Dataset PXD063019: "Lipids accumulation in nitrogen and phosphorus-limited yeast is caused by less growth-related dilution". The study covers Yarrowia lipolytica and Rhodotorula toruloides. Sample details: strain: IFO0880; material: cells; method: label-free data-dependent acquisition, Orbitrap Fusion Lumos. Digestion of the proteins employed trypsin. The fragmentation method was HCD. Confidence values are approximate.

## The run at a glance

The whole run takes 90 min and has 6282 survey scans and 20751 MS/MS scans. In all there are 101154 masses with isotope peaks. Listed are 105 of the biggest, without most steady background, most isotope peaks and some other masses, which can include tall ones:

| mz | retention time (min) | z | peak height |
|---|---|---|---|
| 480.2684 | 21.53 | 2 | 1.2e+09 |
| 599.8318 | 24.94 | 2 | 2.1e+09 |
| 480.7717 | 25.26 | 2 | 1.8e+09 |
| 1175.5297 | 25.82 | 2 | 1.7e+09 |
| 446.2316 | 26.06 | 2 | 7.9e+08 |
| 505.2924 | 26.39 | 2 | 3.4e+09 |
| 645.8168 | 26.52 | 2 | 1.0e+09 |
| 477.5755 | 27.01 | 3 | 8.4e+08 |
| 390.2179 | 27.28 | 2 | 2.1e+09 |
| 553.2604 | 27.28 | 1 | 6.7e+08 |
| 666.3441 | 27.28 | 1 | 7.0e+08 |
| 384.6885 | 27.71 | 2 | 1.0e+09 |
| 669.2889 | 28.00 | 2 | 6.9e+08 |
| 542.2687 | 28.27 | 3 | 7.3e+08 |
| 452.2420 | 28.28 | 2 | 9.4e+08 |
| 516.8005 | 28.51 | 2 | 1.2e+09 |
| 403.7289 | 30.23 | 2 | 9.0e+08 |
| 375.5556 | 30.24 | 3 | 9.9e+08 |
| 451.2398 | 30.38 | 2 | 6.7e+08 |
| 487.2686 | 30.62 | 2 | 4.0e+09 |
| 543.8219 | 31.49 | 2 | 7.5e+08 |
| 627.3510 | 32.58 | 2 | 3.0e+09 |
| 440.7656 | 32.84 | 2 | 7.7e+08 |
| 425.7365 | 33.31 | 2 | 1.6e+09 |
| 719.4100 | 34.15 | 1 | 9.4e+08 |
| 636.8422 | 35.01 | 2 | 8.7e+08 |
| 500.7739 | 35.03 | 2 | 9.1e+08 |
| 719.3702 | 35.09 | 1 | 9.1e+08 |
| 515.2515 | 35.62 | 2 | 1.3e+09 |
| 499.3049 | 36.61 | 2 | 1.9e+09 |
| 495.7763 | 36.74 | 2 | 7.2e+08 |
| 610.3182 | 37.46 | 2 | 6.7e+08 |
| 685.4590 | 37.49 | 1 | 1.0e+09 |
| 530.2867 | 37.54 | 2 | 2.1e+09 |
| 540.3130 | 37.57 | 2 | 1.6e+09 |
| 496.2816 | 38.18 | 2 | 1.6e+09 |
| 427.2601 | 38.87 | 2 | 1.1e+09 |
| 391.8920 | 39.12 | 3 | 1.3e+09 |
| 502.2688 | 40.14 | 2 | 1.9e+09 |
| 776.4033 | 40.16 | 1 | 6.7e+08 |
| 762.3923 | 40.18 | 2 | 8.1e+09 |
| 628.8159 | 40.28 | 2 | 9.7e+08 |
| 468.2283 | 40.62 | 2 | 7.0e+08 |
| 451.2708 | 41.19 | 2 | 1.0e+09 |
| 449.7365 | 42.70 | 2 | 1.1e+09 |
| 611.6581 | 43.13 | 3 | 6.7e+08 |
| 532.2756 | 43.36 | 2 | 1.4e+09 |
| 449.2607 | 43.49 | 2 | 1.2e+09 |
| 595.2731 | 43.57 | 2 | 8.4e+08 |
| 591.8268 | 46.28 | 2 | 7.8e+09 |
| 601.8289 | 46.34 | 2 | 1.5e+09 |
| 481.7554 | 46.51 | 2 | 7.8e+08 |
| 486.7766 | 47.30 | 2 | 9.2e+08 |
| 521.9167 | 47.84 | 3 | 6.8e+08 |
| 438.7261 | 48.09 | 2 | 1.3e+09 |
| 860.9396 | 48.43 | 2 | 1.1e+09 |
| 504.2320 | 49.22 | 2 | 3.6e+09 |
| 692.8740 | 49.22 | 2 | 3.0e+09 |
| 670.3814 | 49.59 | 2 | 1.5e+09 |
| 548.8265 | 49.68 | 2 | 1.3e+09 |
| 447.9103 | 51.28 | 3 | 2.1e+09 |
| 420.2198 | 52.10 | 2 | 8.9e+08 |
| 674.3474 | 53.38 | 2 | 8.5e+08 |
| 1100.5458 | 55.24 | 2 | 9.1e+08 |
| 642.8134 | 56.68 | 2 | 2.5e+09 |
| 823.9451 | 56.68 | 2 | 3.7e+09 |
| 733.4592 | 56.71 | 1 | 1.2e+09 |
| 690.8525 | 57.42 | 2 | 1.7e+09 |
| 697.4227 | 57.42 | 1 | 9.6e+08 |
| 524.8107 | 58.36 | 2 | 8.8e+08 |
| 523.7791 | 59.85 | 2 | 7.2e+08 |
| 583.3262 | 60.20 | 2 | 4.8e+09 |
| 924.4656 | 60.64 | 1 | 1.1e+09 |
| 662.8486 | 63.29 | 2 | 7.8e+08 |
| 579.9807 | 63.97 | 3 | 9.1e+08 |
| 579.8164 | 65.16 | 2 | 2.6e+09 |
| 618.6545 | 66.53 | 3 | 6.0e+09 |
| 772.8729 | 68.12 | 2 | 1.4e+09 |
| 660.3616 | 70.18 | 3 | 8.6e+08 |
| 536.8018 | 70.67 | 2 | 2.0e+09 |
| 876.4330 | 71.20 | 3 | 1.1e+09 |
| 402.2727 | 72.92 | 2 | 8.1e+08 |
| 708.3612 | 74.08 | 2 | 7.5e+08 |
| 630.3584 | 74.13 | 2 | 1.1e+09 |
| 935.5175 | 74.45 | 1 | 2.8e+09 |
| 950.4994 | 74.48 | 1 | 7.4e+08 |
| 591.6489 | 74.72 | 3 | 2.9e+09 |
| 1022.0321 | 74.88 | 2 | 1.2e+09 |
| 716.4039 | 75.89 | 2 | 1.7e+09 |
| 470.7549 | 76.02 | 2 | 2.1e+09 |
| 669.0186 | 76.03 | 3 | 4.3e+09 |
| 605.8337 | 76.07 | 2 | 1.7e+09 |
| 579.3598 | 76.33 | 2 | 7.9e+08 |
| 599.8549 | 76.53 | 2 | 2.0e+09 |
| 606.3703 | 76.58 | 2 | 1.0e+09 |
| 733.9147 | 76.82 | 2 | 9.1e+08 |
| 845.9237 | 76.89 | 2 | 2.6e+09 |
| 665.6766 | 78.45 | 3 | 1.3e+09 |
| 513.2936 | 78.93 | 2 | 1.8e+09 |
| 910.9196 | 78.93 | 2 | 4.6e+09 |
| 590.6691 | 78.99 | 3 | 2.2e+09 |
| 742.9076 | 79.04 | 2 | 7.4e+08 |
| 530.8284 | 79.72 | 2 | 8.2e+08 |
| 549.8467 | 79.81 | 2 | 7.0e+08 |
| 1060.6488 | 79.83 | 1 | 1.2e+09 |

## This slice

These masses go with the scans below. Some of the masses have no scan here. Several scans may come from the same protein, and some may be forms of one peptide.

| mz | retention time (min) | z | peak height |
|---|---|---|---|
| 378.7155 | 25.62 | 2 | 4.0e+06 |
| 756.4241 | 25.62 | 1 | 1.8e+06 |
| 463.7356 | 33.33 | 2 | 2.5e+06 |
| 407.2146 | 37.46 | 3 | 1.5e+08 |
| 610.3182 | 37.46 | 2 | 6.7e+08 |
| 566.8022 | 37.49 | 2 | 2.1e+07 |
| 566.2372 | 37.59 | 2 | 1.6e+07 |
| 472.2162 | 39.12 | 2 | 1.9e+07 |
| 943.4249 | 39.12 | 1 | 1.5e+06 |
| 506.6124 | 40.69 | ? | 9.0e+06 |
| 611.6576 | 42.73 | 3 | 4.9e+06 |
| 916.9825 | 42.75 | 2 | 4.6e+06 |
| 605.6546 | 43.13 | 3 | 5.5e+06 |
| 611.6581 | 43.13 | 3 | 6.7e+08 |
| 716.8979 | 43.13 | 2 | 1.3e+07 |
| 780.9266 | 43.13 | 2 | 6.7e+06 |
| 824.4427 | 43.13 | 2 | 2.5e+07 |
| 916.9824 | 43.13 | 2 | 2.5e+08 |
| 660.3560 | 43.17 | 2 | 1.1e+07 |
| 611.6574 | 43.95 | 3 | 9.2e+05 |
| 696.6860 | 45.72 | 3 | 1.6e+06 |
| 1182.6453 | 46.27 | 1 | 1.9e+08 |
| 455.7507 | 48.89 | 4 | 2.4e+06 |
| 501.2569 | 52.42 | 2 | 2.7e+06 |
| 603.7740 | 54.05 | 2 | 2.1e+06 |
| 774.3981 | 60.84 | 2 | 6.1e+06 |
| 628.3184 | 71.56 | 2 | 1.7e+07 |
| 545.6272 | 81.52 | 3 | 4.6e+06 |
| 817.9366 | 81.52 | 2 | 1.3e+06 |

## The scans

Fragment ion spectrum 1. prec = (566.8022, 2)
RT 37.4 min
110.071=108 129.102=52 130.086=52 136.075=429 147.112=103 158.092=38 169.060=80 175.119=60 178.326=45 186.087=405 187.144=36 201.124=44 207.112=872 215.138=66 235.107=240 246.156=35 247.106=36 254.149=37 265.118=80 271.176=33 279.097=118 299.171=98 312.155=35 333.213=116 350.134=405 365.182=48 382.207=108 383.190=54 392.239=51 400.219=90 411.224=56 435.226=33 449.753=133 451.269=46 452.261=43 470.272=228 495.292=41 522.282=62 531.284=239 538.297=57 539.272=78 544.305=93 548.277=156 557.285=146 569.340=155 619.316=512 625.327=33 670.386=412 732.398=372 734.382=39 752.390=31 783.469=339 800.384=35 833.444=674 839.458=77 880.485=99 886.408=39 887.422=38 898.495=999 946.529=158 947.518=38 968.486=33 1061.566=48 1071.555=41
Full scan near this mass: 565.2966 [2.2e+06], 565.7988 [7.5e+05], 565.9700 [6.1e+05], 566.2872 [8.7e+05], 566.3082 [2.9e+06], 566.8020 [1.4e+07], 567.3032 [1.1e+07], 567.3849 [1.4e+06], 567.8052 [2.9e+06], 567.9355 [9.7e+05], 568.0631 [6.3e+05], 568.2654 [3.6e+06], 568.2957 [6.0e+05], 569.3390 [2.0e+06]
Peptide: AYDLTVHSVK - very strong
Source protein: glycine--tRNA ligase (AAT19DRAFT_15504, A0A2T0A7F7)
Peak labels: 110.071 -> immonium H | 129.102 -> y1-H2O | 130.086 -> y1-NH3 | 136.075 -> immonium Y | 147.112 -> y1 | 187.144 -> LT-CO internal | 201.124 -> TV internal | 207.112 -> a2 | 215.138 -> LT internal | 235.107 -> b2 | 279.097 -> YD internal | 333.213 -> y3 | 350.134 -> b3 | 392.239 -> y7^2+ | 449.753 -> y8^2+ | 451.269 -> LTVH internal | 452.261 -> y4-H2O | 470.272 -> y4 | 522.282 -> y9-H2O^2+ | 531.284 -> y9^2+ | 569.340 -> y5 | 670.386 -> y6 | 783.469 -> y7 | 800.384 -> b7 | 880.485 -> y8-H2O | 887.422 -> b8 | 898.495 -> y8 | 968.486 -> b9-H2O | 1061.566 -> y9

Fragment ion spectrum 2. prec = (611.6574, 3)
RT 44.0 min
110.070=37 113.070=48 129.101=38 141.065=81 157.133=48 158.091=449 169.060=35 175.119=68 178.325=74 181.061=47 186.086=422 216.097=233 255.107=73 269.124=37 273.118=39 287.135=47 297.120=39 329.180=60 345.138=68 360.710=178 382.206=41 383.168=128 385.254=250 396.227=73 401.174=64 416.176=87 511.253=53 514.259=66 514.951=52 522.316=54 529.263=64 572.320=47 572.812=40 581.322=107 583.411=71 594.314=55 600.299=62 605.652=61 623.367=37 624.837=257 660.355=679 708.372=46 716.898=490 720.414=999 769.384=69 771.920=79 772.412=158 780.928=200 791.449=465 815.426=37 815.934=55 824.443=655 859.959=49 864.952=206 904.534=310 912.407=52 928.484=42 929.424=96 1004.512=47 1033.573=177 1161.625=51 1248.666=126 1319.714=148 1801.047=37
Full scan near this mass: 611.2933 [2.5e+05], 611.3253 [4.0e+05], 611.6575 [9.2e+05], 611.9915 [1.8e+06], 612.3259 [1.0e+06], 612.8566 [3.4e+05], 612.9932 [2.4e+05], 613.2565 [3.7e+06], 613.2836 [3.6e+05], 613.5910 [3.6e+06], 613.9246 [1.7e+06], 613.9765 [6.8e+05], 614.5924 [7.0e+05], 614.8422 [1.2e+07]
Peptide: NASQIASQELAPTHPIR - very strong
Source protein: BY PROTMAP: gi|472584330|gb|EMS21924.1| protein of 14-3-3 protein family [Rhodosporidium toruloides NP11] gi|647395337|emb|CDR36665.1| RHTO0S02e05248g1_1 [Rhodosporidium toruloides] (FGENESH: predicted gene_8.327, A0A0K3CN55)
Peak labels: 110.070 -> immonium H | 158.091 -> a2 | 169.060 -> b2-NH3 | 175.119 -> y1 | 186.086 -> b2 | 216.097 -> SQ internal | 255.107 -> b3-H2O | 269.124 -> ASQ-H2O internal | 273.118 -> b3 | 287.135 -> ASQ internal | 329.180 -> SQI internal | 345.138 -> SQE internal | 360.710 -> y6^2+ | 383.168 -> b4-H2O | 385.254 -> y3 | 396.227 -> y7^2+ | 401.174 -> b4 | 416.176 -> ASQE internal | 514.259 -> b5 | 522.316 -> y4 | 572.320 -> y10-H2O^2+ | 572.812 -> y10-NH3^2+ | 581.322 -> y10^2+ | 605.652 -> precursor-H2O^3+ | 623.367 -> y5 | 624.837 -> y11^2+ | 660.355 -> y12^2+ | 716.898 -> y13^2+ | 720.414 -> y6 | 771.920 -> y14-H2O^2+ | 772.412 -> y14-NH3^2+ | 780.928 -> y14^2+ | 791.449 -> y7 | 815.934 -> y15-NH3^2+ | 824.443 -> y15^2+ | 859.959 -> y16^2+ | 904.534 -> y8 | 912.407 -> b9-NH3 | 929.424 -> b9 | 1033.573 -> y9 | 1161.625 -> y10 | 1248.666 -> y11 | 1319.714 -> y12

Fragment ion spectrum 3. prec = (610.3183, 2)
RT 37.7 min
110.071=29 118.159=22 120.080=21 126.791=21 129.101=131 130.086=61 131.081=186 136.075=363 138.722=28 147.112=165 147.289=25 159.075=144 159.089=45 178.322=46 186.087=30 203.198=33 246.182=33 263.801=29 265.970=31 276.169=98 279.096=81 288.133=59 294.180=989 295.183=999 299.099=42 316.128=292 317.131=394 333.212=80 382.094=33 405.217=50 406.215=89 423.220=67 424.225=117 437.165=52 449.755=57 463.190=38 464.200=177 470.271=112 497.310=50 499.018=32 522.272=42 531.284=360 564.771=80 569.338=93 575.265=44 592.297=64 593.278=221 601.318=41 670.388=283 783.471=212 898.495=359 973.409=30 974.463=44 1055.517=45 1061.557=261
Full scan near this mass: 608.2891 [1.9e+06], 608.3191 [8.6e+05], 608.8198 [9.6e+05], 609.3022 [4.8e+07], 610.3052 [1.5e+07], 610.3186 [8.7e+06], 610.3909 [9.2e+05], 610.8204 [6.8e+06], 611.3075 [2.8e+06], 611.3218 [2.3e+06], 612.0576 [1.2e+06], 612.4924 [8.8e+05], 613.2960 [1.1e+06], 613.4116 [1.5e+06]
Relative to scan 1, the neutral mass is about 87.03 Da heavier. The two peak together, so the shorter may have broken off the longer in the ion source. Recurring here: that scan's y4, y5, y6, y7, y8, y8^2+, y9 and y9^2+. Moved by the same mass: scan 1's b3 to 437.165 (b4 here), b8 to 974.463 (b9 here).
Peptide: SAYDLTVHSVK - very strong
Source protein: glycine--tRNA ligase (AAT19DRAFT_15504, A0A2T0A7F7)
Peak labels: 110.071 -> immonium H | 129.101 -> y1-H2O | 130.086 -> y1-NH3 | 131.081 -> a2 | 136.075 -> immonium Y | 147.112 -> y1 | 159.075 -> b2 | 246.182 -> y2 | 276.169 -> y5-H2O^2+ | 279.096 -> YD internal | 333.212 -> y3 | 437.165 -> b4 | 449.755 -> y8^2+ | 470.271 -> y4 | 522.272 -> y9-H2O^2+ | 531.284 -> y9^2+ | 569.338 -> y5 | 601.318 -> precursor-H2O^2+ | 670.388 -> y6 | 783.471 -> y7 | 898.495 -> y8 | 974.463 -> b9 | 1055.517 -> b10-H2O | 1061.557 -> y9

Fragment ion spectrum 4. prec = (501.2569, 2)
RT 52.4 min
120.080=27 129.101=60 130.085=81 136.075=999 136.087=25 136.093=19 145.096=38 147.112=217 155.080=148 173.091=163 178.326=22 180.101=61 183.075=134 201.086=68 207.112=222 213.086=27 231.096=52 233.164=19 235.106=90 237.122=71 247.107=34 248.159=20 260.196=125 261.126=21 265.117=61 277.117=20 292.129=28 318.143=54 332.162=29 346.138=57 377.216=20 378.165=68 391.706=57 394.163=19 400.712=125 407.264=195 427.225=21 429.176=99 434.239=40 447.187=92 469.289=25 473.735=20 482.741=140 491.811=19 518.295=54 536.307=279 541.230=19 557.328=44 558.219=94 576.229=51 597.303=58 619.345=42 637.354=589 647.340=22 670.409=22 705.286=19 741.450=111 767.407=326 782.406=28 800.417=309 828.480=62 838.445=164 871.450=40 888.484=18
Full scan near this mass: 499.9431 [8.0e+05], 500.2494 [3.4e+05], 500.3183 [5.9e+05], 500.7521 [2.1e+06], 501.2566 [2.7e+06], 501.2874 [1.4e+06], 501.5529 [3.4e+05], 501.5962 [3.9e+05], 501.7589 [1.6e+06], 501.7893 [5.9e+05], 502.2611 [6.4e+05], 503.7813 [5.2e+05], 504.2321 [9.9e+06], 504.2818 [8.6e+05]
Peptide: none found
Seems to contain ions of: EAYTEFLK (2+, m/z 500.75): 147.112 -> y1 | 201.086 -> b2 | 260.196 -> y2 | 407.264 -> y3 | 536.307 -> y4 | 637.354 -> y5 | 800.417 -> y6 | 871.450 -> y7

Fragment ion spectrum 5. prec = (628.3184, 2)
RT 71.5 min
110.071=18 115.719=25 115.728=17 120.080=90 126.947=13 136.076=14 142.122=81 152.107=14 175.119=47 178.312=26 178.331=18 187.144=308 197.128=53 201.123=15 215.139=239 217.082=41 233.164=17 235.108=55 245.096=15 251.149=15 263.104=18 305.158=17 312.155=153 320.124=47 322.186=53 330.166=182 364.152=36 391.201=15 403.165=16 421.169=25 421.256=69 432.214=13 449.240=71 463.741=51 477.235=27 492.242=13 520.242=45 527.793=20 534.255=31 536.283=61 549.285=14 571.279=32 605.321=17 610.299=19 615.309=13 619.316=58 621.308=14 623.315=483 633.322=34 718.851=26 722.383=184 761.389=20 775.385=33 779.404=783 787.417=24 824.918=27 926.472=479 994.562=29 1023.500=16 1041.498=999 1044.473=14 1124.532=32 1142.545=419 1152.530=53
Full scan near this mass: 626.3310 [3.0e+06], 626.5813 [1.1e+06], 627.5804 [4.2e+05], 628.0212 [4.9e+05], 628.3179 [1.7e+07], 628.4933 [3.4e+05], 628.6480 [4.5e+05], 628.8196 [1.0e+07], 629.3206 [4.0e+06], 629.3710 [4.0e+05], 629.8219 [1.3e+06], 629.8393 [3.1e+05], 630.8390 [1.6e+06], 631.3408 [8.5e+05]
Peptide: ITDFGVSDVFR - very strong
Source protein: non-specific serine/threonine protein kinase (FGENESH: predicted gene_11.295, A0A0K3CLW8)
Peak labels: 120.080 -> immonium F | 175.119 -> y1 | 187.144 -> a2 | 197.128 -> b2-H2O | 215.139 -> b2 | 217.082 -> TD internal | 235.108 -> DF-CO internal | 263.104 -> DF internal | 305.158 -> y2-NH3 | 320.124 -> DFG internal | 322.186 -> y2 | 330.166 -> b3 | 364.152 -> TDF internal | 421.169 -> TDFG internal | 421.256 -> y3 | 449.240 -> a4 | 463.741 -> y8^2+ | 477.235 -> b4 | 534.255 -> b5 | 536.283 -> y4 | 615.309 -> b6-H2O | 619.316 -> precursor-H2O^2+ | 623.315 -> y5 | 633.322 -> b6 | 722.383 -> y6 | 761.389 -> y7-H2O | 779.404 -> y7 | 926.472 -> y8 | 1041.498 -> y9 | 1124.532 -> y10-H2O | 1142.545 -> y10

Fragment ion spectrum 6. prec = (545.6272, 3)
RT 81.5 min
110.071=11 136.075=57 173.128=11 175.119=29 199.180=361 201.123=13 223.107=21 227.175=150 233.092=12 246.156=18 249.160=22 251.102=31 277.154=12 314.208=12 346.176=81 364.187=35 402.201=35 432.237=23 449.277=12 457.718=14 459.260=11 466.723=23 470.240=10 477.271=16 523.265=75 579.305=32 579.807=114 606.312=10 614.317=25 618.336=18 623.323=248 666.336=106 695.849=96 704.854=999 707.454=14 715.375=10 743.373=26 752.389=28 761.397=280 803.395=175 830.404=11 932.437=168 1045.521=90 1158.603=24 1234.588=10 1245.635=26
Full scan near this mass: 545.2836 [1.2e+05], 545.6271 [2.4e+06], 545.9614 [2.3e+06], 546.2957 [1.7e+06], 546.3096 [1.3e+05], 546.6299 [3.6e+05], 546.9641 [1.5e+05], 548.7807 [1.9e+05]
Peptide: ILYSLLEHSFWAR - very strong
Source protein: glycine--tRNA ligase (AAT19DRAFT_15504, A0A2T0A7F7)
Peak labels: 110.071 -> immonium H | 136.075 -> immonium Y | 173.128 -> SL-CO internal | 175.119 -> y1 | 199.180 -> a2 | 201.123 -> SL internal | 223.107 -> YS-CO internal | 227.175 -> b2 | 233.092 -> YS-H2O internal | 246.156 -> y2 | 249.160 -> LY-CO internal | 251.102 -> YS internal | 277.154 -> LY internal | 314.208 -> SLL internal | 346.176 -> LYS-H2O internal | 364.187 -> LYS internal | 402.201 -> y6^2+ | 432.237 -> y3 | 449.277 -> a4 | 457.718 -> y7-H2O^2+ | 459.260 -> b4-H2O | 466.723 -> y7^2+ | 470.240 -> y11^3+ | 477.271 -> b4 | 523.265 -> y8^2+ | 579.305 -> y4 | 579.807 -> y9^2+ | 614.317 -> y10-H2O^2+ | 623.323 -> y10^2+ | 666.336 -> y5 | 695.849 -> y11-H2O^2+ | 704.854 -> y11^2+ | 752.389 -> y12-H2O^2+ | 761.397 -> y12^2+ | 803.395 -> y6 | 932.437 -> y7 | 1045.521 -> y8 | 1158.603 -> y9 | 1245.635 -> y10

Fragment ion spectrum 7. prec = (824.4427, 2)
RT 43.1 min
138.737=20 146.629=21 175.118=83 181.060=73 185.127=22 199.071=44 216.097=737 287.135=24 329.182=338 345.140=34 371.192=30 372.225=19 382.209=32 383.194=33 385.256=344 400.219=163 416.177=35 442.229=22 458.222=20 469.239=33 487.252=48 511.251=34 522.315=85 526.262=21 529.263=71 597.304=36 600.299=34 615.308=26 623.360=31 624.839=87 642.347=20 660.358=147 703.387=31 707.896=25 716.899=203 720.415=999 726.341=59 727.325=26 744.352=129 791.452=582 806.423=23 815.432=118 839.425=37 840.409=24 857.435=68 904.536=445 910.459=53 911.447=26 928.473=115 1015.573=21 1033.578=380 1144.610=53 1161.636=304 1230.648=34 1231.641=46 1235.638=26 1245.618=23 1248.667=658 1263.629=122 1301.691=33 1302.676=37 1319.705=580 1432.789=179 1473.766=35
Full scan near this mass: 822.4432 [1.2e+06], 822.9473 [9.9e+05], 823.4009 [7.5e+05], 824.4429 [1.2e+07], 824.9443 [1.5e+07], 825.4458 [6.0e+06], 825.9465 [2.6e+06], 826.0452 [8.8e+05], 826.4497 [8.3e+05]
Compared with scan 2, the neutral mass is about 185.08 Da lighter. Shared peaks include that scan's y8, y9, y10, y11, y11^2+, y12, y12^2+ and y13^2+. Shifted by that mass: scan 2's b4 to 216.097 (b2 here), b5 to 329.182 (b3 here), b9 to 744.352 (b7 here).
Peptide: SQIASQELAPTHPIR - very strong
Source protein: BY PROTMAP: gi|472584330|gb|EMS21924.1| protein of 14-3-3 protein family [Rhodosporidium toruloides NP11] gi|647395337|emb|CDR36665.1| RHTO0S02e05248g1_1 [Rhodosporidium toruloides] (FGENESH: predicted gene_8.327, A0A0K3CN55)
Peak labels: 175.118 -> y1 | 185.127 -> IA internal | 199.071 -> b2-NH3 | 216.097 -> b2 | 287.135 -> ASQ internal | 329.182 -> b3 | 345.140 -> SQE internal | 371.192 -> QEL internal | 372.225 -> a4 | 382.209 -> b4-H2O | 383.194 -> b4-NH3 | 385.256 -> y3 | 400.219 -> b4 | 416.177 -> ASQE internal | 442.229 -> QELA internal | 458.222 -> SQEL internal | 469.239 -> b5-H2O | 487.252 -> b5 | 522.315 -> y4 | 597.304 -> b6-H2O | 615.308 -> b6 | 623.360 -> y5 | 624.839 -> y11^2+ | 660.358 -> y12^2+ | 703.387 -> y6-NH3 | 707.896 -> y13-H2O^2+ | 716.899 -> y13^2+ | 720.415 -> y6 | 726.341 -> b7-H2O | 727.325 -> b7-NH3 | 744.352 -> b7 | 791.452 -> y7 | 815.432 -> precursor-H2O^2+ | 839.425 -> b8-H2O | 840.409 -> b8-NH3 | 857.435 -> b8 | 904.536 -> y8 | 910.459 -> b9-H2O | 911.447 -> b9-NH3 | 928.473 -> b9 | 1015.573 -> y9-H2O | 1033.578 -> y9 | 1144.610 -> y10-NH3 | 1161.636 -> y10 | 1230.648 -> y11-H2O | 1231.641 -> y11-NH3 | 1235.638 -> a12 | 1245.618 -> b12-H2O | 1248.667 -> y11 | 1263.629 -> b12 | 1301.691 -> y12-H2O | 1302.676 -> y12-NH3 | 1319.705 -> y12 | 1432.789 -> y13 | 1473.766 -> b14

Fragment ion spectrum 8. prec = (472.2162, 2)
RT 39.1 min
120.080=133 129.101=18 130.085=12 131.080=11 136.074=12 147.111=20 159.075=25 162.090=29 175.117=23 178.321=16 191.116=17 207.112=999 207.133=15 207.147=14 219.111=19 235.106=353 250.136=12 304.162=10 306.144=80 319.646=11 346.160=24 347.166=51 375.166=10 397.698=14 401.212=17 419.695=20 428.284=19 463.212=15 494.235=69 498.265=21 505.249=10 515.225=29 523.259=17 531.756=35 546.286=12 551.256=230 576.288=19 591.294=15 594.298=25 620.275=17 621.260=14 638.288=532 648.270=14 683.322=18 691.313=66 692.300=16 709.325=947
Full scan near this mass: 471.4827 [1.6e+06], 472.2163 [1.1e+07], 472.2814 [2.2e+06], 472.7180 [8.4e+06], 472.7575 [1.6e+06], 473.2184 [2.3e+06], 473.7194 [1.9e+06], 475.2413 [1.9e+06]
Peptide: SFASGFGRD - very strong
Source protein: Endoplasmic reticulum vesicle transporter-domain containing protein (AAT19DRAFT_11392, A0A2S9ZWM7)
Peak labels: 120.080 -> immonium F | 131.080 -> AS-CO internal | 159.075 -> AS internal | 191.116 -> FA-CO internal | 207.112 -> a2 | 219.111 -> FA internal | 235.106 -> b2 | 306.144 -> b3 | 319.646 -> y6^2+ | 346.160 -> y7-H2O^2+ | 347.166 -> y3 | 375.166 -> b4-H2O | 419.695 -> y8-H2O^2+ | 463.212 -> precursor-H2O^2+ | 494.235 -> y4 | 551.256 -> y5 | 620.275 -> y6-H2O | 621.260 -> y6-NH3 | 638.288 -> y6 | 691.313 -> y7-H2O | 692.300 -> y7-NH3 | 709.325 -> y7

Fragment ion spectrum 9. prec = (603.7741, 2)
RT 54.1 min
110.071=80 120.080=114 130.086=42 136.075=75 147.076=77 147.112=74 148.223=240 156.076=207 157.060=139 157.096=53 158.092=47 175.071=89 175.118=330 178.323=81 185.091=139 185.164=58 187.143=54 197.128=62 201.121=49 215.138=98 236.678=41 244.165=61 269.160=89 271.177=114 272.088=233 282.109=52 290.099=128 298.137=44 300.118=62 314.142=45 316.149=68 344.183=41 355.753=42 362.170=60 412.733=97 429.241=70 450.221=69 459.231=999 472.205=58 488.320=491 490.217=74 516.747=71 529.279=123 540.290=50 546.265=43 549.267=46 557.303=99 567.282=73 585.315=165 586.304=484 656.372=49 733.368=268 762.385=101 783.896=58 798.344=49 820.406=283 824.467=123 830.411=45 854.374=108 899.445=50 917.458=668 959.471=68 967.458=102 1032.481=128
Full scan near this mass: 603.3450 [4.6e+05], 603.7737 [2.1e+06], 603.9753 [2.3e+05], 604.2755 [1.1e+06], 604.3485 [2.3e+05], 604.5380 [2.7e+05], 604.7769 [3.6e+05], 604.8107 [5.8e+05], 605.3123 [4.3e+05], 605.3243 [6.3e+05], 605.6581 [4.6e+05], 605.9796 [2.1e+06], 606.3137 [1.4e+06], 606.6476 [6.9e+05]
Peptide: SSDPSFGPYLH - very strong
Source protein: non-specific serine/threonine protein kinase (FGENESH: predicted gene_11.295, A0A0K3CLW8)
Peak labels: 110.071 -> immonium H | 120.080 -> immonium F | 136.075 -> immonium Y | 147.076 -> a2 | 156.076 -> y1 | 157.060 -> b2-H2O | 157.096 -> PS-CO internal | 175.071 -> b2 | 185.091 -> PS internal | 269.160 -> y2 | 272.088 -> b3-H2O | 282.109 -> SDP-H2O internal | 290.099 -> b3 | 300.118 -> SDP internal | 450.221 -> y8-H2O^2+ | 459.231 -> y8^2+ | 516.747 -> y9^2+ | 529.279 -> y4 | 586.304 -> y5 | 733.368 -> y6 | 820.406 -> y7 | 899.445 -> y8-H2O | 917.458 -> y8 | 1032.481 -> y9

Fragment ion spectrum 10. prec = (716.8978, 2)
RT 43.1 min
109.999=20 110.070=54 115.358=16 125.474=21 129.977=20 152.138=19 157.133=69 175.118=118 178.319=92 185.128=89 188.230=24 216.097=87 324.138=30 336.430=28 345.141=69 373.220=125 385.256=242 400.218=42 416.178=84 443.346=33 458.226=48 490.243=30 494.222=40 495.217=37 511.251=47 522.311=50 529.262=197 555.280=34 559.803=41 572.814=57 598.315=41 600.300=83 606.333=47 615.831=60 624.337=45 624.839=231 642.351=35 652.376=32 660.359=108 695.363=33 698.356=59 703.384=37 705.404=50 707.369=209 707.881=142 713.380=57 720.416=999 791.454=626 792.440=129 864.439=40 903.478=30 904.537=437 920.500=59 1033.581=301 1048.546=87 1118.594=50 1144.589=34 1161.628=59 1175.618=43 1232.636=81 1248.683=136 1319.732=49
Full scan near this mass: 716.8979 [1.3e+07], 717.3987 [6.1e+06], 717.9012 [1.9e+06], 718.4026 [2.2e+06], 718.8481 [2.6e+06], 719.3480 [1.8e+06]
Relative to scan 7, the neutral mass is about 215.09 Da lighter. The two peak together, so the shorter may have broken off the longer in the ion source. Shared peaks include scan 7's y7, y8, y9, y10, y11, y11^2+, y12 and y12^2+. Shifted by that mass: scan 7's b4 to 185.128 (b2 here), b6 to 400.218 (b4 here), b7 to 529.262 (b5 here), b8 to 642.351 (b6 here), b9 to 713.380 (b7 here).
Peptide: IASQELAPTHPIR - very strong
Source protein: BY PROTMAP: gi|472584330|gb|EMS21924.1| protein of 14-3-3 protein family [Rhodosporidium toruloides NP11] gi|647395337|emb|CDR36665.1| RHTO0S02e05248g1_1 [Rhodosporidium toruloides] (FGENESH: predicted gene_8.327, A0A0K3CN55)
Peak labels: 110.070 -> immonium H | 157.133 -> a2 | 175.118 -> y1 | 185.128 -> b2 | 216.097 -> SQ internal | 345.141 -> SQE internal | 385.256 -> y3 | 400.218 -> b4 | 416.178 -> ASQE internal | 458.226 -> SQEL internal | 511.251 -> b5-H2O | 522.311 -> y4 | 529.262 -> b5 | 572.814 -> y10-NH3^2+ | 606.333 -> y5-NH3 | 615.831 -> y11-H2O^2+ | 624.337 -> b6-H2O | 624.839 -> y11^2+ | 642.351 -> b6 | 660.359 -> y12^2+ | 695.363 -> b7-H2O | 703.384 -> y6-NH3 | 707.881 -> precursor-H2O^2+ | 713.380 -> b7 | 720.416 -> y6 | 791.454 -> y7 | 792.440 -> b8-H2O | 904.537 -> y8 | 1033.581 -> y9 | 1048.546 -> b10 | 1161.628 -> y10 | 1248.683 -> y11 | 1319.732 -> y12

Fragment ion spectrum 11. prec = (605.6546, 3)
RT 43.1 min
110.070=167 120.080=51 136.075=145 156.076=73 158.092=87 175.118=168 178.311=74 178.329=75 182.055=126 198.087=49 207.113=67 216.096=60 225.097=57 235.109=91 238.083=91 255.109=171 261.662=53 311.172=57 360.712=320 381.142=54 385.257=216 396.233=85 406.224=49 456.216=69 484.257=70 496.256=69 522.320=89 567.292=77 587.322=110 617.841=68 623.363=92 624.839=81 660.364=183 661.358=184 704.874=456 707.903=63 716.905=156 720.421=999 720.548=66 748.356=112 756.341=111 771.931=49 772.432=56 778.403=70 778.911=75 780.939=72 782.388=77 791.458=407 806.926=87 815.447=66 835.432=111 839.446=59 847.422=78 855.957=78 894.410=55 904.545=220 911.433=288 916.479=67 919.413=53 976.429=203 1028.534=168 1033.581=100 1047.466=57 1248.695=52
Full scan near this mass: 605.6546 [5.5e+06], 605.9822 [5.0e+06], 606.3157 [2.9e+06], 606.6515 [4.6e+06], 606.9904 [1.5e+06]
Compared with scan 2, the neutral mass is about 18.01 Da lighter. The peaks in common include that scan's y7, y7^2+, y8, y9, y11^2+, y12^2+, y13^2+ and y14^2+. Moved by the same mass, divided by the ion's charge: scan 2's b3 to 255.109, b5 to 496.256, b9 to 911.433, y15^2+ to 815.447.
Peptide: NAS(-h2o)QIASQELAPTHPIR - strong
Source protein: BY PROTMAP: gi|472584330|gb|EMS21924.1| protein of 14-3-3 protein family [Rhodosporidium toruloides NP11] gi|647395337|emb|CDR36665.1| RHTO0S02e05248g1_1 [Rhodosporidium toruloides] (FGENESH: predicted gene_8.327, A0A0K3CN55)
Peak labels: 110.070 -> immonium H | 158.092 -> a2 | 175.118 -> y1 | 238.083 -> b3-NH3 | 255.109 -> b3 | 261.662 -> y4^2+ | 311.172 -> S(-h2o)QI internal | 360.712 -> y6^2+ | 385.257 -> y3 | 396.233 -> y7^2+ | 496.256 -> b5 | 522.320 -> y4 | 567.292 -> b6 | 623.363 -> y5 | 624.839 -> y11^2+ | 660.364 -> y12^2+ | 707.903 -> y13-H2O^2+ | 716.905 -> y13^2+ | 720.421 -> y6 | 771.931 -> y14-H2O^2+ | 772.432 -> y14-NH3^2+ | 780.939 -> y14^2+ | 782.388 -> b8 | 791.458 -> y7 | 806.926 -> y15-NH3^2+ | 815.447 -> y15^2+ | 894.410 -> b9-NH3 | 904.545 -> y8 | 911.433 -> b9 | 1033.581 -> y9 | 1248.695 -> y11

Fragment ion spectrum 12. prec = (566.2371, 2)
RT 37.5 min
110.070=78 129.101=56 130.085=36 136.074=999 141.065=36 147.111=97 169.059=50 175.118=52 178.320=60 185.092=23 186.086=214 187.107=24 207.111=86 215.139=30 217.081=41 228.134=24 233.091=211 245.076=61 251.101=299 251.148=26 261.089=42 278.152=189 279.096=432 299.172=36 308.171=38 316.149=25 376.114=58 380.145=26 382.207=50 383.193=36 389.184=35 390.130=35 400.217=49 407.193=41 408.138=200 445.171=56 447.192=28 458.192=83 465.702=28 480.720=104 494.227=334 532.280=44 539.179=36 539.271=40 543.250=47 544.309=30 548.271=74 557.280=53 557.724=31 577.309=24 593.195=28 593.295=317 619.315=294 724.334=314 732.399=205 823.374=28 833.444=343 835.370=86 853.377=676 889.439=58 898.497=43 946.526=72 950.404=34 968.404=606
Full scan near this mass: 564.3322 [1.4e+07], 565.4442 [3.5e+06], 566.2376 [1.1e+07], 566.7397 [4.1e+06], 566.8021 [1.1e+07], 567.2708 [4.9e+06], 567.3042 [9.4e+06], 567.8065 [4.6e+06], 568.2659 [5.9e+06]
Peptide: YDEMVSQ(deam)MK - very strong
Source protein: BY PROTMAP: gi|472584330|gb|EMS21924.1| protein of 14-3-3 protein family [Rhodosporidium toruloides NP11] gi|647395337|emb|CDR36665.1| RHTO0S02e05248g1_1 [Rhodosporidium toruloides] (FGENESH: predicted gene_8.327, A0A0K3CN55)
Peak labels: 129.101 -> y1-H2O | 130.085 -> y1-NH3 | 136.074 -> immonium Y | 147.111 -> y1 | 187.107 -> VS internal | 217.081 -> SQ(deam) internal | 245.076 -> DE internal | 251.101 -> a2 | 261.089 -> b2-H2O | 278.152 -> y2 | 279.096 -> b2 | 316.149 -> VSQ(deam) internal | 376.114 -> DEM internal | 380.145 -> a3 | 389.184 -> y3-H2O | 390.130 -> b3-H2O | 407.193 -> y3 | 408.138 -> b3 | 447.192 -> EMVS internal | 494.227 -> y4 | 539.179 -> b4 | 557.724 -> precursor-NH3^2+ | 593.295 -> y5 | 724.334 -> y6 | 835.370 -> y7-H2O | 853.377 -> y7 | 968.404 -> y8

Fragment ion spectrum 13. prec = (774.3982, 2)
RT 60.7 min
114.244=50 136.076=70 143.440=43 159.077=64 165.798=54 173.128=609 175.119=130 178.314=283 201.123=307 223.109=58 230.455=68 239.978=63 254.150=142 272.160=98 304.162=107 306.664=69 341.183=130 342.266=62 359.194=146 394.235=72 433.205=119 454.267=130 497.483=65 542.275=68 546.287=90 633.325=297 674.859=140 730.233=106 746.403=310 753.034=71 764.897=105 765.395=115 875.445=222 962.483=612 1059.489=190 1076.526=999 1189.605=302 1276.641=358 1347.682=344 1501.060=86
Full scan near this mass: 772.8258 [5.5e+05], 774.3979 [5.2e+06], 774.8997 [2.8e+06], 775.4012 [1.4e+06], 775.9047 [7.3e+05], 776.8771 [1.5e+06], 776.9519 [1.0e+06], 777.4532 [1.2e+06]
Peptide: SIASLNSELSIEER - very strong
Source protein: BY PROTMAP: gi|472584330|gb|EMS21924.1| protein of 14-3-3 protein family [Rhodosporidium toruloides NP11] gi|647395337|emb|CDR36665.1| RHTO0S02e05248g1_1 [Rhodosporidium toruloides] (FGENESH: predicted gene_8.327, A0A0K3CN55)
Peak labels: 159.077 -> AS internal | 173.128 -> a2 | 175.119 -> y1 | 201.123 -> b2 | 254.150 -> b3-H2O | 272.160 -> b3 | 304.162 -> y2 | 341.183 -> b4-H2O | 359.194 -> b4 | 433.205 -> y3 | 454.267 -> b5-H2O | 546.287 -> y4 | 633.325 -> y5 | 746.403 -> y6 | 765.395 -> precursor-H2O^2+ | 875.445 -> y7 | 962.483 -> y8 | 1059.489 -> y9-NH3 | 1076.526 -> y9 | 1189.605 -> y10 | 1276.641 -> y11 | 1347.682 -> y12

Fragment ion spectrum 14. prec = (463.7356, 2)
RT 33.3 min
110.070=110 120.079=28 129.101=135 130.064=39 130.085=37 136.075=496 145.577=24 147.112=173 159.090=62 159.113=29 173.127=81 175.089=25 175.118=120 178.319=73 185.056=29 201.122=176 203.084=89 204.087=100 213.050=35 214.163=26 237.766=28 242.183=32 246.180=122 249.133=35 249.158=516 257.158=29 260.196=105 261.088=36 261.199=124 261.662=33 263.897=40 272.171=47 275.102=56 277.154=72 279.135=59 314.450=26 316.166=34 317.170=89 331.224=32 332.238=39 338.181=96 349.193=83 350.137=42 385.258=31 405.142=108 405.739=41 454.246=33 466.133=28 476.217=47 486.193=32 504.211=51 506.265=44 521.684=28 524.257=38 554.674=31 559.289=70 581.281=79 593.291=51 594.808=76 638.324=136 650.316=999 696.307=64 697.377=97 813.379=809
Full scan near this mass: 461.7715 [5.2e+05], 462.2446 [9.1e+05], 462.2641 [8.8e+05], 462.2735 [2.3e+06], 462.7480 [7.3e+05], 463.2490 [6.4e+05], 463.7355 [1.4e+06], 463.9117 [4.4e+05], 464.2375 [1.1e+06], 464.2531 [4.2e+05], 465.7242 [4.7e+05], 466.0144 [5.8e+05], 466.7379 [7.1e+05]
Peptide: IYGSMEVK - strong
Source protein: Endoplasmic reticulum vesicle transporter-domain containing protein (AAT19DRAFT_11392, A0A2S9ZWM7)
Peak labels: 129.101 -> y1-H2O | 130.085 -> y1-NH3 | 136.075 -> immonium Y | 147.112 -> y1 | 246.180 -> y2 | 249.158 -> a2 | 261.088 -> ME internal | 277.154 -> b2 | 316.166 -> b3-H2O | 405.142 -> GSME internal | 506.265 -> y4 | 593.291 -> y5 | 650.316 -> y6 | 813.379 -> y7

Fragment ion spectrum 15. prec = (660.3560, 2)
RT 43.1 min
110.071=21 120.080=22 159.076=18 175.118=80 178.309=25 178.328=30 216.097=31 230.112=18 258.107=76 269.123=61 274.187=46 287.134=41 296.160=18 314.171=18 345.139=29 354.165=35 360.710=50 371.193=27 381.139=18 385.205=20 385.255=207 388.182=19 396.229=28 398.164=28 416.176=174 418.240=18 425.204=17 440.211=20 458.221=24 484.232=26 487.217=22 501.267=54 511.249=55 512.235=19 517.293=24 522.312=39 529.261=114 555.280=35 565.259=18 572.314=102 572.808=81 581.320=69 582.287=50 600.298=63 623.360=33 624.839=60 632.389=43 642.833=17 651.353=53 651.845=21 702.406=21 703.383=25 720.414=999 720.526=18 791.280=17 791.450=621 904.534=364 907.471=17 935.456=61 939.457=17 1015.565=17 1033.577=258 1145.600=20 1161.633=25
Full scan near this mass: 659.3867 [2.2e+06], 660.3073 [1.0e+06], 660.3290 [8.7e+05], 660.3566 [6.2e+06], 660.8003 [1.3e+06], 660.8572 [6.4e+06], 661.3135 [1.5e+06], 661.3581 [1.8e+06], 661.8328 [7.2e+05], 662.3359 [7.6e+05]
Against scan 10, the neutral mass is about 113.08 Da lighter. The peaks in common include that scan's y3, y4, y6, y7, y8, y9, y10 and y11^2+. Moved by the same mass: that scan's b4 to 287.134 (b3 here), b5 to 416.176 (b4 here), b6 to 529.261 (b5 here), b7 to 600.298 (b6 here), b10 to 935.456 (b9 here).
Peptide: ASQELAPTHPIR - very strong
Source protein: BY PROTMAP: gi|472584330|gb|EMS21924.1| protein of 14-3-3 protein family [Rhodosporidium toruloides NP11] gi|647395337|emb|CDR36665.1| RHTO0S02e05248g1_1 [Rhodosporidium toruloides] (FGENESH: predicted gene_8.327, A0A0K3CN55)
Peak labels: 110.071 -> immonium H | 159.076 -> b2 | 175.118 -> y1 | 216.097 -> SQ internal | 230.112 -> QE-CO internal | 258.107 -> QE internal | 269.123 -> b3-H2O | 287.134 -> b3 | 296.160 -> ELA-H2O internal | 314.171 -> ELA internal | 345.139 -> SQE internal | 360.710 -> y6^2+ | 371.193 -> QEL internal | 385.255 -> y3 | 388.182 -> a4 | 396.229 -> y7^2+ | 398.164 -> b4-H2O | 416.176 -> b4 | 458.221 -> SQEL internal | 501.267 -> a5 | 511.249 -> b5-H2O | 512.235 -> b5-NH3 | 517.293 -> y9^2+ | 522.312 -> y4 | 529.261 -> b5 | 572.314 -> y10-H2O^2+ | 572.808 -> y10-NH3^2+ | 581.320 -> y10^2+ | 582.287 -> b6-H2O | 600.298 -> b6 | 623.360 -> y5 | 624.839 -> y11^2+ | 651.353 -> precursor-H2O^2+ | 651.845 -> precursor-NH3^2+ | 702.406 -> y6-H2O | 703.383 -> y6-NH3 | 720.414 -> y6 | 791.450 -> y7 | 904.534 -> y8 | 935.456 -> b9 | 1015.565 -> y9-H2O | 1033.577 -> y9 | 1145.600 -> b11 | 1161.633 -> y10

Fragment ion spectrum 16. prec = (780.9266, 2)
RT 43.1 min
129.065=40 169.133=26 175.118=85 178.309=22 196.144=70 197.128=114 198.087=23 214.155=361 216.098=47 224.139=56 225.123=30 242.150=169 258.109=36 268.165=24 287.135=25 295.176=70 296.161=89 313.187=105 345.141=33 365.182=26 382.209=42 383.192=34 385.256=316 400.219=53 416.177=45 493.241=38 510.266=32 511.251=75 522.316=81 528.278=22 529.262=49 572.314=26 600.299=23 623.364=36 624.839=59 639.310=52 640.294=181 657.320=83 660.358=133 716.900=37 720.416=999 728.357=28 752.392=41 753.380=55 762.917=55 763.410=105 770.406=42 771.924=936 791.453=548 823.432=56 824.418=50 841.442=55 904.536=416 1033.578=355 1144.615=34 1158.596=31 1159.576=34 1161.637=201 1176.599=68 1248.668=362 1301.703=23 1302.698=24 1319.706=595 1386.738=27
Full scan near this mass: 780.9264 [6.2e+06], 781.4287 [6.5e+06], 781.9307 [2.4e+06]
Relative to scan 7, this peptide measures about 87.03 Da lighter. The two peak together, so the shorter may have broken off the longer in the ion source. The peaks in common include scan 7's y8, y9, y10, y11, y11^2+, y12, y12^2+ and y13^2+. Moved by the same mass: scan 7's b3 to 242.150 (b2 here), b4 to 313.187 (b3 here), b5 to 400.219 (b4 here), b6 to 528.278 (b5 here), b7 to 657.320 (b6 here).
Peptide: QIASQELAPTHPIR - very strong
Source protein: BY PROTMAP: gi|472584330|gb|EMS21924.1| protein of 14-3-3 protein family [Rhodosporidium toruloides NP11] gi|647395337|emb|CDR36665.1| RHTO0S02e05248g1_1 [Rhodosporidium toruloides] (FGENESH: predicted gene_8.327, A0A0K3CN55)
Peak labels: 175.118 -> y1 | 198.087 -> SQ-H2O internal | 214.155 -> a2 | 216.098 -> SQ internal | 224.139 -> b2-H2O | 225.123 -> b2-NH3 | 242.150 -> b2 | 258.109 -> QE internal | 287.135 -> ASQ internal | 295.176 -> b3-H2O | 296.161 -> b3-NH3 | 313.187 -> b3 | 345.141 -> SQE internal | 382.209 -> b4-H2O | 383.192 -> b4-NH3 | 385.256 -> y3 | 400.219 -> b4 | 416.177 -> ASQE internal | 510.266 -> b5-H2O | 511.251 -> b5-NH3 | 522.316 -> y4 | 528.278 -> b5 | 572.314 -> y10-H2O^2+ | 623.364 -> y5 | 624.839 -> y11^2+ | 639.310 -> b6-H2O | 640.294 -> b6-NH3 | 657.320 -> b6 | 660.358 -> y12^2+ | 716.900 -> y13^2+ | 720.416 -> y6 | 752.392 -> b7-H2O | 753.380 -> b7-NH3 | 770.406 -> b7 | 771.924 -> precursor-H2O^2+ | 791.453 -> y7 | 823.432 -> b8-H2O | 824.418 -> b8-NH3 | 841.442 -> b8 | 904.536 -> y8 | 1033.578 -> y9 | 1144.615 -> y10-NH3 | 1158.596 -> b11-H2O | 1159.576 -> b11-NH3 | 1161.637 -> y10 | 1176.599 -> b11 | 1248.668 -> y11 | 1301.703 -> y12-H2O | 1302.698 -> y12-H2O isotope | 1319.706 -> y12 | 1386.738 -> b13

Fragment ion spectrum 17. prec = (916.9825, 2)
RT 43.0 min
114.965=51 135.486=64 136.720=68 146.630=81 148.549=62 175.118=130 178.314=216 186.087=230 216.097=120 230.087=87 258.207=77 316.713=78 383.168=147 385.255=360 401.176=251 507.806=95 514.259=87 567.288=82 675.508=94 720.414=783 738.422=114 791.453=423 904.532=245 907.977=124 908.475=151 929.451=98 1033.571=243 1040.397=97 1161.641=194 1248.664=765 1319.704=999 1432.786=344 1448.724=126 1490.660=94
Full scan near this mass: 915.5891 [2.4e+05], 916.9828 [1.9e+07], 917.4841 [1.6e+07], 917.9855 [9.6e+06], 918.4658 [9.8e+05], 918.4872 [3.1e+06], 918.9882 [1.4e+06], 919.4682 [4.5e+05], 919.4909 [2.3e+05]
The same neutral mass as scan 2, at another charge. Shared peaks include that scan's y3, y6, y7, y8, y9, y10, y11 and y12.
Peptide: NASQIASQELAPTHPIR - very strong
Source protein: BY PROTMAP: gi|472584330|gb|EMS21924.1| protein of 14-3-3 protein family [Rhodosporidium toruloides NP11] gi|647395337|emb|CDR36665.1| RHTO0S02e05248g1_1 [Rhodosporidium toruloides] (FGENESH: predicted gene_8.327, A0A0K3CN55)
Peak labels: 175.118 -> y1 | 186.087 -> b2 | 216.097 -> SQ internal | 383.168 -> b4-H2O | 385.255 -> y3 | 401.176 -> b4 | 514.259 -> b5 | 567.288 -> b6-H2O | 720.414 -> y6 | 791.453 -> y7 | 904.532 -> y8 | 907.977 -> precursor-H2O^2+ | 908.475 -> precursor-NH3^2+ | 1033.571 -> y9 | 1161.641 -> y10 | 1248.664 -> y11 | 1319.704 -> y12 | 1432.786 -> y13

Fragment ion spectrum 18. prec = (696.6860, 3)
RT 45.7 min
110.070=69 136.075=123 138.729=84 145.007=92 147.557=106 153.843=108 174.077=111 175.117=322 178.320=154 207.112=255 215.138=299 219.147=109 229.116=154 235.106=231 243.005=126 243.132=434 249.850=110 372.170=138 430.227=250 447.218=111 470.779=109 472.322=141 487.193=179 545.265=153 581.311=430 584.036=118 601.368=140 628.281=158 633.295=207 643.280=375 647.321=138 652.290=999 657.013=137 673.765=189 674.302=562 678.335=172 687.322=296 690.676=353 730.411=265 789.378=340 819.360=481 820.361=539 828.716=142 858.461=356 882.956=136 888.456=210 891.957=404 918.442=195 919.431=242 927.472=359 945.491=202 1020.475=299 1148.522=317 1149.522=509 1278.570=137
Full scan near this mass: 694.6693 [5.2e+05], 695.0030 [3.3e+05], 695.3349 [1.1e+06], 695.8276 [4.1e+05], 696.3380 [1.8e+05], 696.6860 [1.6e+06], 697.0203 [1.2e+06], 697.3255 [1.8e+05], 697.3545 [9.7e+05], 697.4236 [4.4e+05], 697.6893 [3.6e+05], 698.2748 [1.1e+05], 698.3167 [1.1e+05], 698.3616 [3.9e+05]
Peptide: SFAPRPSGGAGGTSGAEEIIAR - strong
Source protein: non-specific serine/threonine protein kinase (FGENESH: predicted gene_11.295, A0A0K3CLW8)
Peak labels: 175.117 -> y1 | 207.112 -> a2 | 235.106 -> b2 | 472.322 -> y4 | 601.368 -> y5 | 690.676 -> precursor-H2O^3+ | 730.411 -> y6 | 858.461 -> y8 | 882.956 -> y19-H2O^2+ | 891.957 -> y19^2+ | 927.472 -> y20^2+ | 945.491 -> y9

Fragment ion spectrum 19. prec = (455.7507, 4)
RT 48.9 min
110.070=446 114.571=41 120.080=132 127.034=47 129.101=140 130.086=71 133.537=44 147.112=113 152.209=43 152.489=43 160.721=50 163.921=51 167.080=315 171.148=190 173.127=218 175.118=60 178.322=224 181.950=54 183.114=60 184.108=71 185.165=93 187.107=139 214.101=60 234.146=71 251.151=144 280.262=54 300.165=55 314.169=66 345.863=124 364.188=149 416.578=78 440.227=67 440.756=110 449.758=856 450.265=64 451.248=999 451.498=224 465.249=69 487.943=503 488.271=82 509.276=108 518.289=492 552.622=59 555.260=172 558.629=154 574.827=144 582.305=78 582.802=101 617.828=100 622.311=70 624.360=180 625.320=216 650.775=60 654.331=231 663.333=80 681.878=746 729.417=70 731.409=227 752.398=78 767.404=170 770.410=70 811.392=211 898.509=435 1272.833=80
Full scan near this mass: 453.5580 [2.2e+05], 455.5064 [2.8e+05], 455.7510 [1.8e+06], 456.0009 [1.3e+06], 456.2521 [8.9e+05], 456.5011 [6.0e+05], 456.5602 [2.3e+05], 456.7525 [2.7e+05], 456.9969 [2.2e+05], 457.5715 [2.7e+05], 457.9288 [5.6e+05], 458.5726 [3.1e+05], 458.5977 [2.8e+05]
Peptide: QMVVDVLHPTRPNVSK - very strong
Source protein: RHTO0S01e07228g1_1 (AAT19DRAFT_9351, A0A061AKE7)
Peak labels: 110.070 -> immonium H | 129.101 -> y1-H2O | 130.086 -> y1-NH3 | 147.112 -> y1 | 187.107 -> VS internal | 234.146 -> y2 | 251.151 -> LH internal | 314.169 -> VVD internal | 345.863 -> y9^3+ | 416.578 -> y11^3+ | 440.227 -> b4-H2O | 440.756 -> y8-H2O^2+ | 449.758 -> y8^2+ | 451.248 -> precursor-H2O^4+ | 451.498 -> precursor-NH3^4+ | 487.943 -> y13^3+ | 509.276 -> y9-H2O^2+ | 518.289 -> y9^2+ | 555.260 -> b5-H2O | 558.629 -> b15^3+ | 574.827 -> y10^2+ | 624.360 -> y11^2+ | 654.331 -> b6-H2O | 681.878 -> y12^2+ | 731.409 -> y13^2+ | 767.404 -> b7-H2O | 898.509 -> y8

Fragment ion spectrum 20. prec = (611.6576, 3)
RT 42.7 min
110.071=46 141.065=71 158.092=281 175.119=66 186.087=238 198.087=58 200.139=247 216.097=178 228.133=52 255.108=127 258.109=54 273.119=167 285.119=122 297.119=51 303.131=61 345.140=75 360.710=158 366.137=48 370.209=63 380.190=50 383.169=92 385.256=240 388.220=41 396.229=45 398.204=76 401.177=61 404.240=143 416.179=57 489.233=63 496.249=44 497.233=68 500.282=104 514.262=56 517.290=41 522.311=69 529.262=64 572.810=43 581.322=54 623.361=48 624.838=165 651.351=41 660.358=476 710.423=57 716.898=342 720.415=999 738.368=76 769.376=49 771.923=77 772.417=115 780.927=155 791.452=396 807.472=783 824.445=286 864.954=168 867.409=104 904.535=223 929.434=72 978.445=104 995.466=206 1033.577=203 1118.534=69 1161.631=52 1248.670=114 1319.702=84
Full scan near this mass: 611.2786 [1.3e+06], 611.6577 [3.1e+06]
Same neutral mass as scan 17, in a different charge state and at about the same time. The peaks in common include scan 17's y3, y6, y7, y8, y9, y10, y11 and y12.
Peptide: NASQIASQELAPTHPIR - very strong
Source protein: BY PROTMAP: gi|472584330|gb|EMS21924.1| protein of 14-3-3 protein family [Rhodosporidium toruloides NP11] gi|647395337|emb|CDR36665.1| RHTO0S02e05248g1_1 [Rhodosporidium toruloides] (FGENESH: predicted gene_8.327, A0A0K3CN55)
Peak labels: 110.071 -> immonium H | 158.092 -> a2 | 175.119 -> y1 | 186.087 -> b2 | 255.108 -> b3-H2O | 258.109 -> QE internal | 273.119 -> b3 | 345.140 -> SQE internal | 360.710 -> y6^2+ | 383.169 -> b4-H2O | 385.256 -> y3 | 396.229 -> y7^2+ | 401.177 -> b4 | 416.179 -> ASQE internal | 496.249 -> b5-H2O | 497.233 -> b5-NH3 | 514.262 -> b5 | 517.290 -> y9^2+ | 522.311 -> y4 | 572.810 -> y10-NH3^2+ | 581.322 -> y10^2+ | 623.361 -> y5 | 624.838 -> y11^2+ | 651.351 -> y12-H2O^2+ | 660.358 -> y12^2+ | 716.898 -> y13^2+ | 720.415 -> y6 | 771.923 -> y14-H2O^2+ | 772.417 -> y14-NH3^2+ | 780.927 -> y14^2+ | 791.452 -> y7 | 824.445 -> y15^2+ | 904.535 -> y8 | 929.434 -> b9 | 1033.577 -> y9 | 1161.631 -> y10 | 1248.670 -> y11 | 1319.702 -> y12
Further peaks fit a co-eluting peptide: ASGSIPPLPAGQK (2+, m/z 611.84): 216.097 -> b3 | 303.131 -> b4 | 500.282 -> y5 | 710.423 -> y7 | 807.472 -> y8

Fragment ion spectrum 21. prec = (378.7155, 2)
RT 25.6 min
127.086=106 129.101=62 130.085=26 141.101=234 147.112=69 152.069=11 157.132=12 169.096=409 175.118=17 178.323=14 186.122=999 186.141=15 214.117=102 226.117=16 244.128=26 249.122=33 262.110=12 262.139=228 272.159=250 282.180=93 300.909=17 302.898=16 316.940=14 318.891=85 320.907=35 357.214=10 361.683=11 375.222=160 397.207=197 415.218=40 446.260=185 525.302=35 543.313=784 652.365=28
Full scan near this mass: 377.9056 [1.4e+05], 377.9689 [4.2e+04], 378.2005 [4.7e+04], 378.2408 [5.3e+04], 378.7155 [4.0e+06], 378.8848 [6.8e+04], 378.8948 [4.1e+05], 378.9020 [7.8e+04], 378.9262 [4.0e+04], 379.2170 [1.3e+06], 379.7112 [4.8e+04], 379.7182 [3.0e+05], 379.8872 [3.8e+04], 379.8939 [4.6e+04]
Peptide: NVPAIDK - very strong
Source protein: glycine--tRNA ligase (AAT19DRAFT_15504, A0A2T0A7F7)
Peak labels: 129.101 -> y1-H2O | 130.085 -> y1-NH3 | 141.101 -> PA-CO internal | 147.112 -> y1 | 169.096 -> PA internal | 186.122 -> a2 | 214.117 -> b2 | 244.128 -> y2-H2O | 262.139 -> y2 | 272.159 -> y5^2+ | 282.180 -> PAI internal | 357.214 -> y3-H2O | 375.222 -> y3 | 397.207 -> PAID internal | 446.260 -> y4 | 525.302 -> y5-H2O | 543.313 -> y5

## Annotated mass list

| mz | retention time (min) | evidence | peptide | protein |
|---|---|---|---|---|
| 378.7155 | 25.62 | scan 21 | NVPAIDK | glycine--tRNA ligase (A0A2T0A7F7) |
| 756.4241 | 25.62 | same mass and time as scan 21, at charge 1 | NVPAIDK | glycine--tRNA ligase (A0A2T0A7F7) |
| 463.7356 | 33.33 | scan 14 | IYGSMEVK | Endoplasmic reticulum vesicle transporter-domain containing protein (A0A2S9ZWM7) |
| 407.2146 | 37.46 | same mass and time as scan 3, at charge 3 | SAYDLTVHSVK | glycine--tRNA ligase (A0A2T0A7F7) |
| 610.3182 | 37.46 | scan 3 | SAYDLTVHSVK | glycine--tRNA ligase (A0A2T0A7F7) |
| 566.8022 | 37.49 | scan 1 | AYDLTVHSVK | glycine--tRNA ligase (A0A2T0A7F7) |
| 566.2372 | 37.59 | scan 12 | YDEMVSQ(deam)MK | BY PROTMAP: gi|472584330|gb|EMS21924.1| protein of 14-3-3 protein family [Rhodosporidium toruloides NP11] gi|647395337|emb|CDR36665.1| RHTO0S02e05248g1_1 [Rhodosporidium toruloides] (A0A0K3CN55) |
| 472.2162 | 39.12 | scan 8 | SFASGFGRD | Endoplasmic reticulum vesicle transporter-domain containing protein (A0A2S9ZWM7) |
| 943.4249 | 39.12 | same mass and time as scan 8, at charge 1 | SFASGFGRD | Endoplasmic reticulum vesicle transporter-domain containing protein (A0A2S9ZWM7) |
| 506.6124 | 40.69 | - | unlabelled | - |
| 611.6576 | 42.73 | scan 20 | NASQIASQELAPTHPIR | BY PROTMAP: gi|472584330|gb|EMS21924.1| protein of 14-3-3 protein family [Rhodosporidium toruloides NP11] gi|647395337|emb|CDR36665.1| RHTO0S02e05248g1_1 [Rhodosporidium toruloides] (A0A0K3CN55) |
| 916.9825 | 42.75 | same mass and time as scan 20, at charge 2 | NASQIASQELAPTHPIR | BY PROTMAP: gi|472584330|gb|EMS21924.1| protein of 14-3-3 protein family [Rhodosporidium toruloides NP11] gi|647395337|emb|CDR36665.1| RHTO0S02e05248g1_1 [Rhodosporidium toruloides] (A0A0K3CN55) |
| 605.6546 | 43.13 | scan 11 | NAS(-h2o)QIASQELAPTHPIR | BY PROTMAP: gi|472584330|gb|EMS21924.1| protein of 14-3-3 protein family [Rhodosporidium toruloides NP11] gi|647395337|emb|CDR36665.1| RHTO0S02e05248g1_1 [Rhodosporidium toruloides] (A0A0K3CN55) |
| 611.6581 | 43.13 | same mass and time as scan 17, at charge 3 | NASQIASQELAPTHPIR | BY PROTMAP: gi|472584330|gb|EMS21924.1| protein of 14-3-3 protein family [Rhodosporidium toruloides NP11] gi|647395337|emb|CDR36665.1| RHTO0S02e05248g1_1 [Rhodosporidium toruloides] (A0A0K3CN55) |
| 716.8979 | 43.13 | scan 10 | IASQELAPTHPIR | BY PROTMAP: gi|472584330|gb|EMS21924.1| protein of 14-3-3 protein family [Rhodosporidium toruloides NP11] gi|647395337|emb|CDR36665.1| RHTO0S02e05248g1_1 [Rhodosporidium toruloides] (A0A0K3CN55) |
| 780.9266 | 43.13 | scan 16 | QIASQELAPTHPIR | BY PROTMAP: gi|472584330|gb|EMS21924.1| protein of 14-3-3 protein family [Rhodosporidium toruloides NP11] gi|647395337|emb|CDR36665.1| RHTO0S02e05248g1_1 [Rhodosporidium toruloides] (A0A0K3CN55) |
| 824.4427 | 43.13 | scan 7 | SQIASQELAPTHPIR | BY PROTMAP: gi|472584330|gb|EMS21924.1| protein of 14-3-3 protein family [Rhodosporidium toruloides NP11] gi|647395337|emb|CDR36665.1| RHTO0S02e05248g1_1 [Rhodosporidium toruloides] (A0A0K3CN55) |
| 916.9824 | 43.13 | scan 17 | NASQIASQELAPTHPIR | BY PROTMAP: gi|472584330|gb|EMS21924.1| protein of 14-3-3 protein family [Rhodosporidium toruloides NP11] gi|647395337|emb|CDR36665.1| RHTO0S02e05248g1_1 [Rhodosporidium toruloides] (A0A0K3CN55) |
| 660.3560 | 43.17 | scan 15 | ASQELAPTHPIR | BY PROTMAP: gi|472584330|gb|EMS21924.1| protein of 14-3-3 protein family [Rhodosporidium toruloides NP11] gi|647395337|emb|CDR36665.1| RHTO0S02e05248g1_1 [Rhodosporidium toruloides] (A0A0K3CN55) |
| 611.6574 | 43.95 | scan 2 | NASQIASQELAPTHPIR | BY PROTMAP: gi|472584330|gb|EMS21924.1| protein of 14-3-3 protein family [Rhodosporidium toruloides NP11] gi|647395337|emb|CDR36665.1| RHTO0S02e05248g1_1 [Rhodosporidium toruloides] (A0A0K3CN55) |
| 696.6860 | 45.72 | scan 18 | SFAPRPSGGAGGTSGAEEIIAR | non-specific serine/threonine protein kinase (A0A0K3CLW8) |
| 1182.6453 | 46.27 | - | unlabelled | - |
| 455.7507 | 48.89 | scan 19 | QMVVDVLHPTRPNVSK | RHTO0S01e07228g1_1 (A0A061AKE7) |
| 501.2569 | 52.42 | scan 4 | unlabelled | - |
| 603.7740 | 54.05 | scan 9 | SSDPSFGPYLH | non-specific serine/threonine protein kinase (A0A0K3CLW8) |
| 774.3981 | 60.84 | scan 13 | SIASLNSELSIEER | BY PROTMAP: gi|472584330|gb|EMS21924.1| protein of 14-3-3 protein family [Rhodosporidium toruloides NP11] gi|647395337|emb|CDR36665.1| RHTO0S02e05248g1_1 [Rhodosporidium toruloides] (A0A0K3CN55) |
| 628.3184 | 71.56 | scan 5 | ITDFGVSDVFR | non-specific serine/threonine protein kinase (A0A0K3CLW8) |
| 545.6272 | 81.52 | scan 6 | ILYSLLEHSFWAR | glycine--tRNA ligase (A0A2T0A7F7) |
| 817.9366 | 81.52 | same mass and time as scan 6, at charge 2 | ILYSLLEHSFWAR | glycine--tRNA ligase (A0A2T0A7F7) |

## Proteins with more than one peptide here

- Scans 1, 3, 6 and 21: 4 peptides of glycine--tRNA ligase (AAT19DRAFT_15504, A0A2T0A7F7). These scans cover residues 464-474, 494-500 and 583-595 of its 729 residues.
- Scans 2, 7, 10, 11, 12, 13, 15, 16, 17 and 20: 7 peptides of BY PROTMAP: gi|472584330|gb|EMS21924.1| protein of 14-3-3 protein family [Rhodosporidium toruloides NP11] gi|647395337|emb|CDR36665.1| RHTO0S02e05248g1_1 [Rhodosporidium toruloides] (FGENESH: predicted gene_8.327, A0A0K3CN55). These scans cover residues 23-45 and 157-173 of its 233 residues.
- Scans 5, 9 and 18: 3 peptides of non-specific serine/threonine protein kinase (FGENESH: predicted gene_11.295, A0A0K3CLW8). These scans cover residues 164-185, 604-614 and 673-683 of its 750 residues.
- Scans 8 and 14: 2 peptides of Endoplasmic reticulum vesicle transporter-domain containing protein (AAT19DRAFT_11392, A0A2S9ZWM7). These scans cover residues 170-177 and 357-365 of its 365 residues.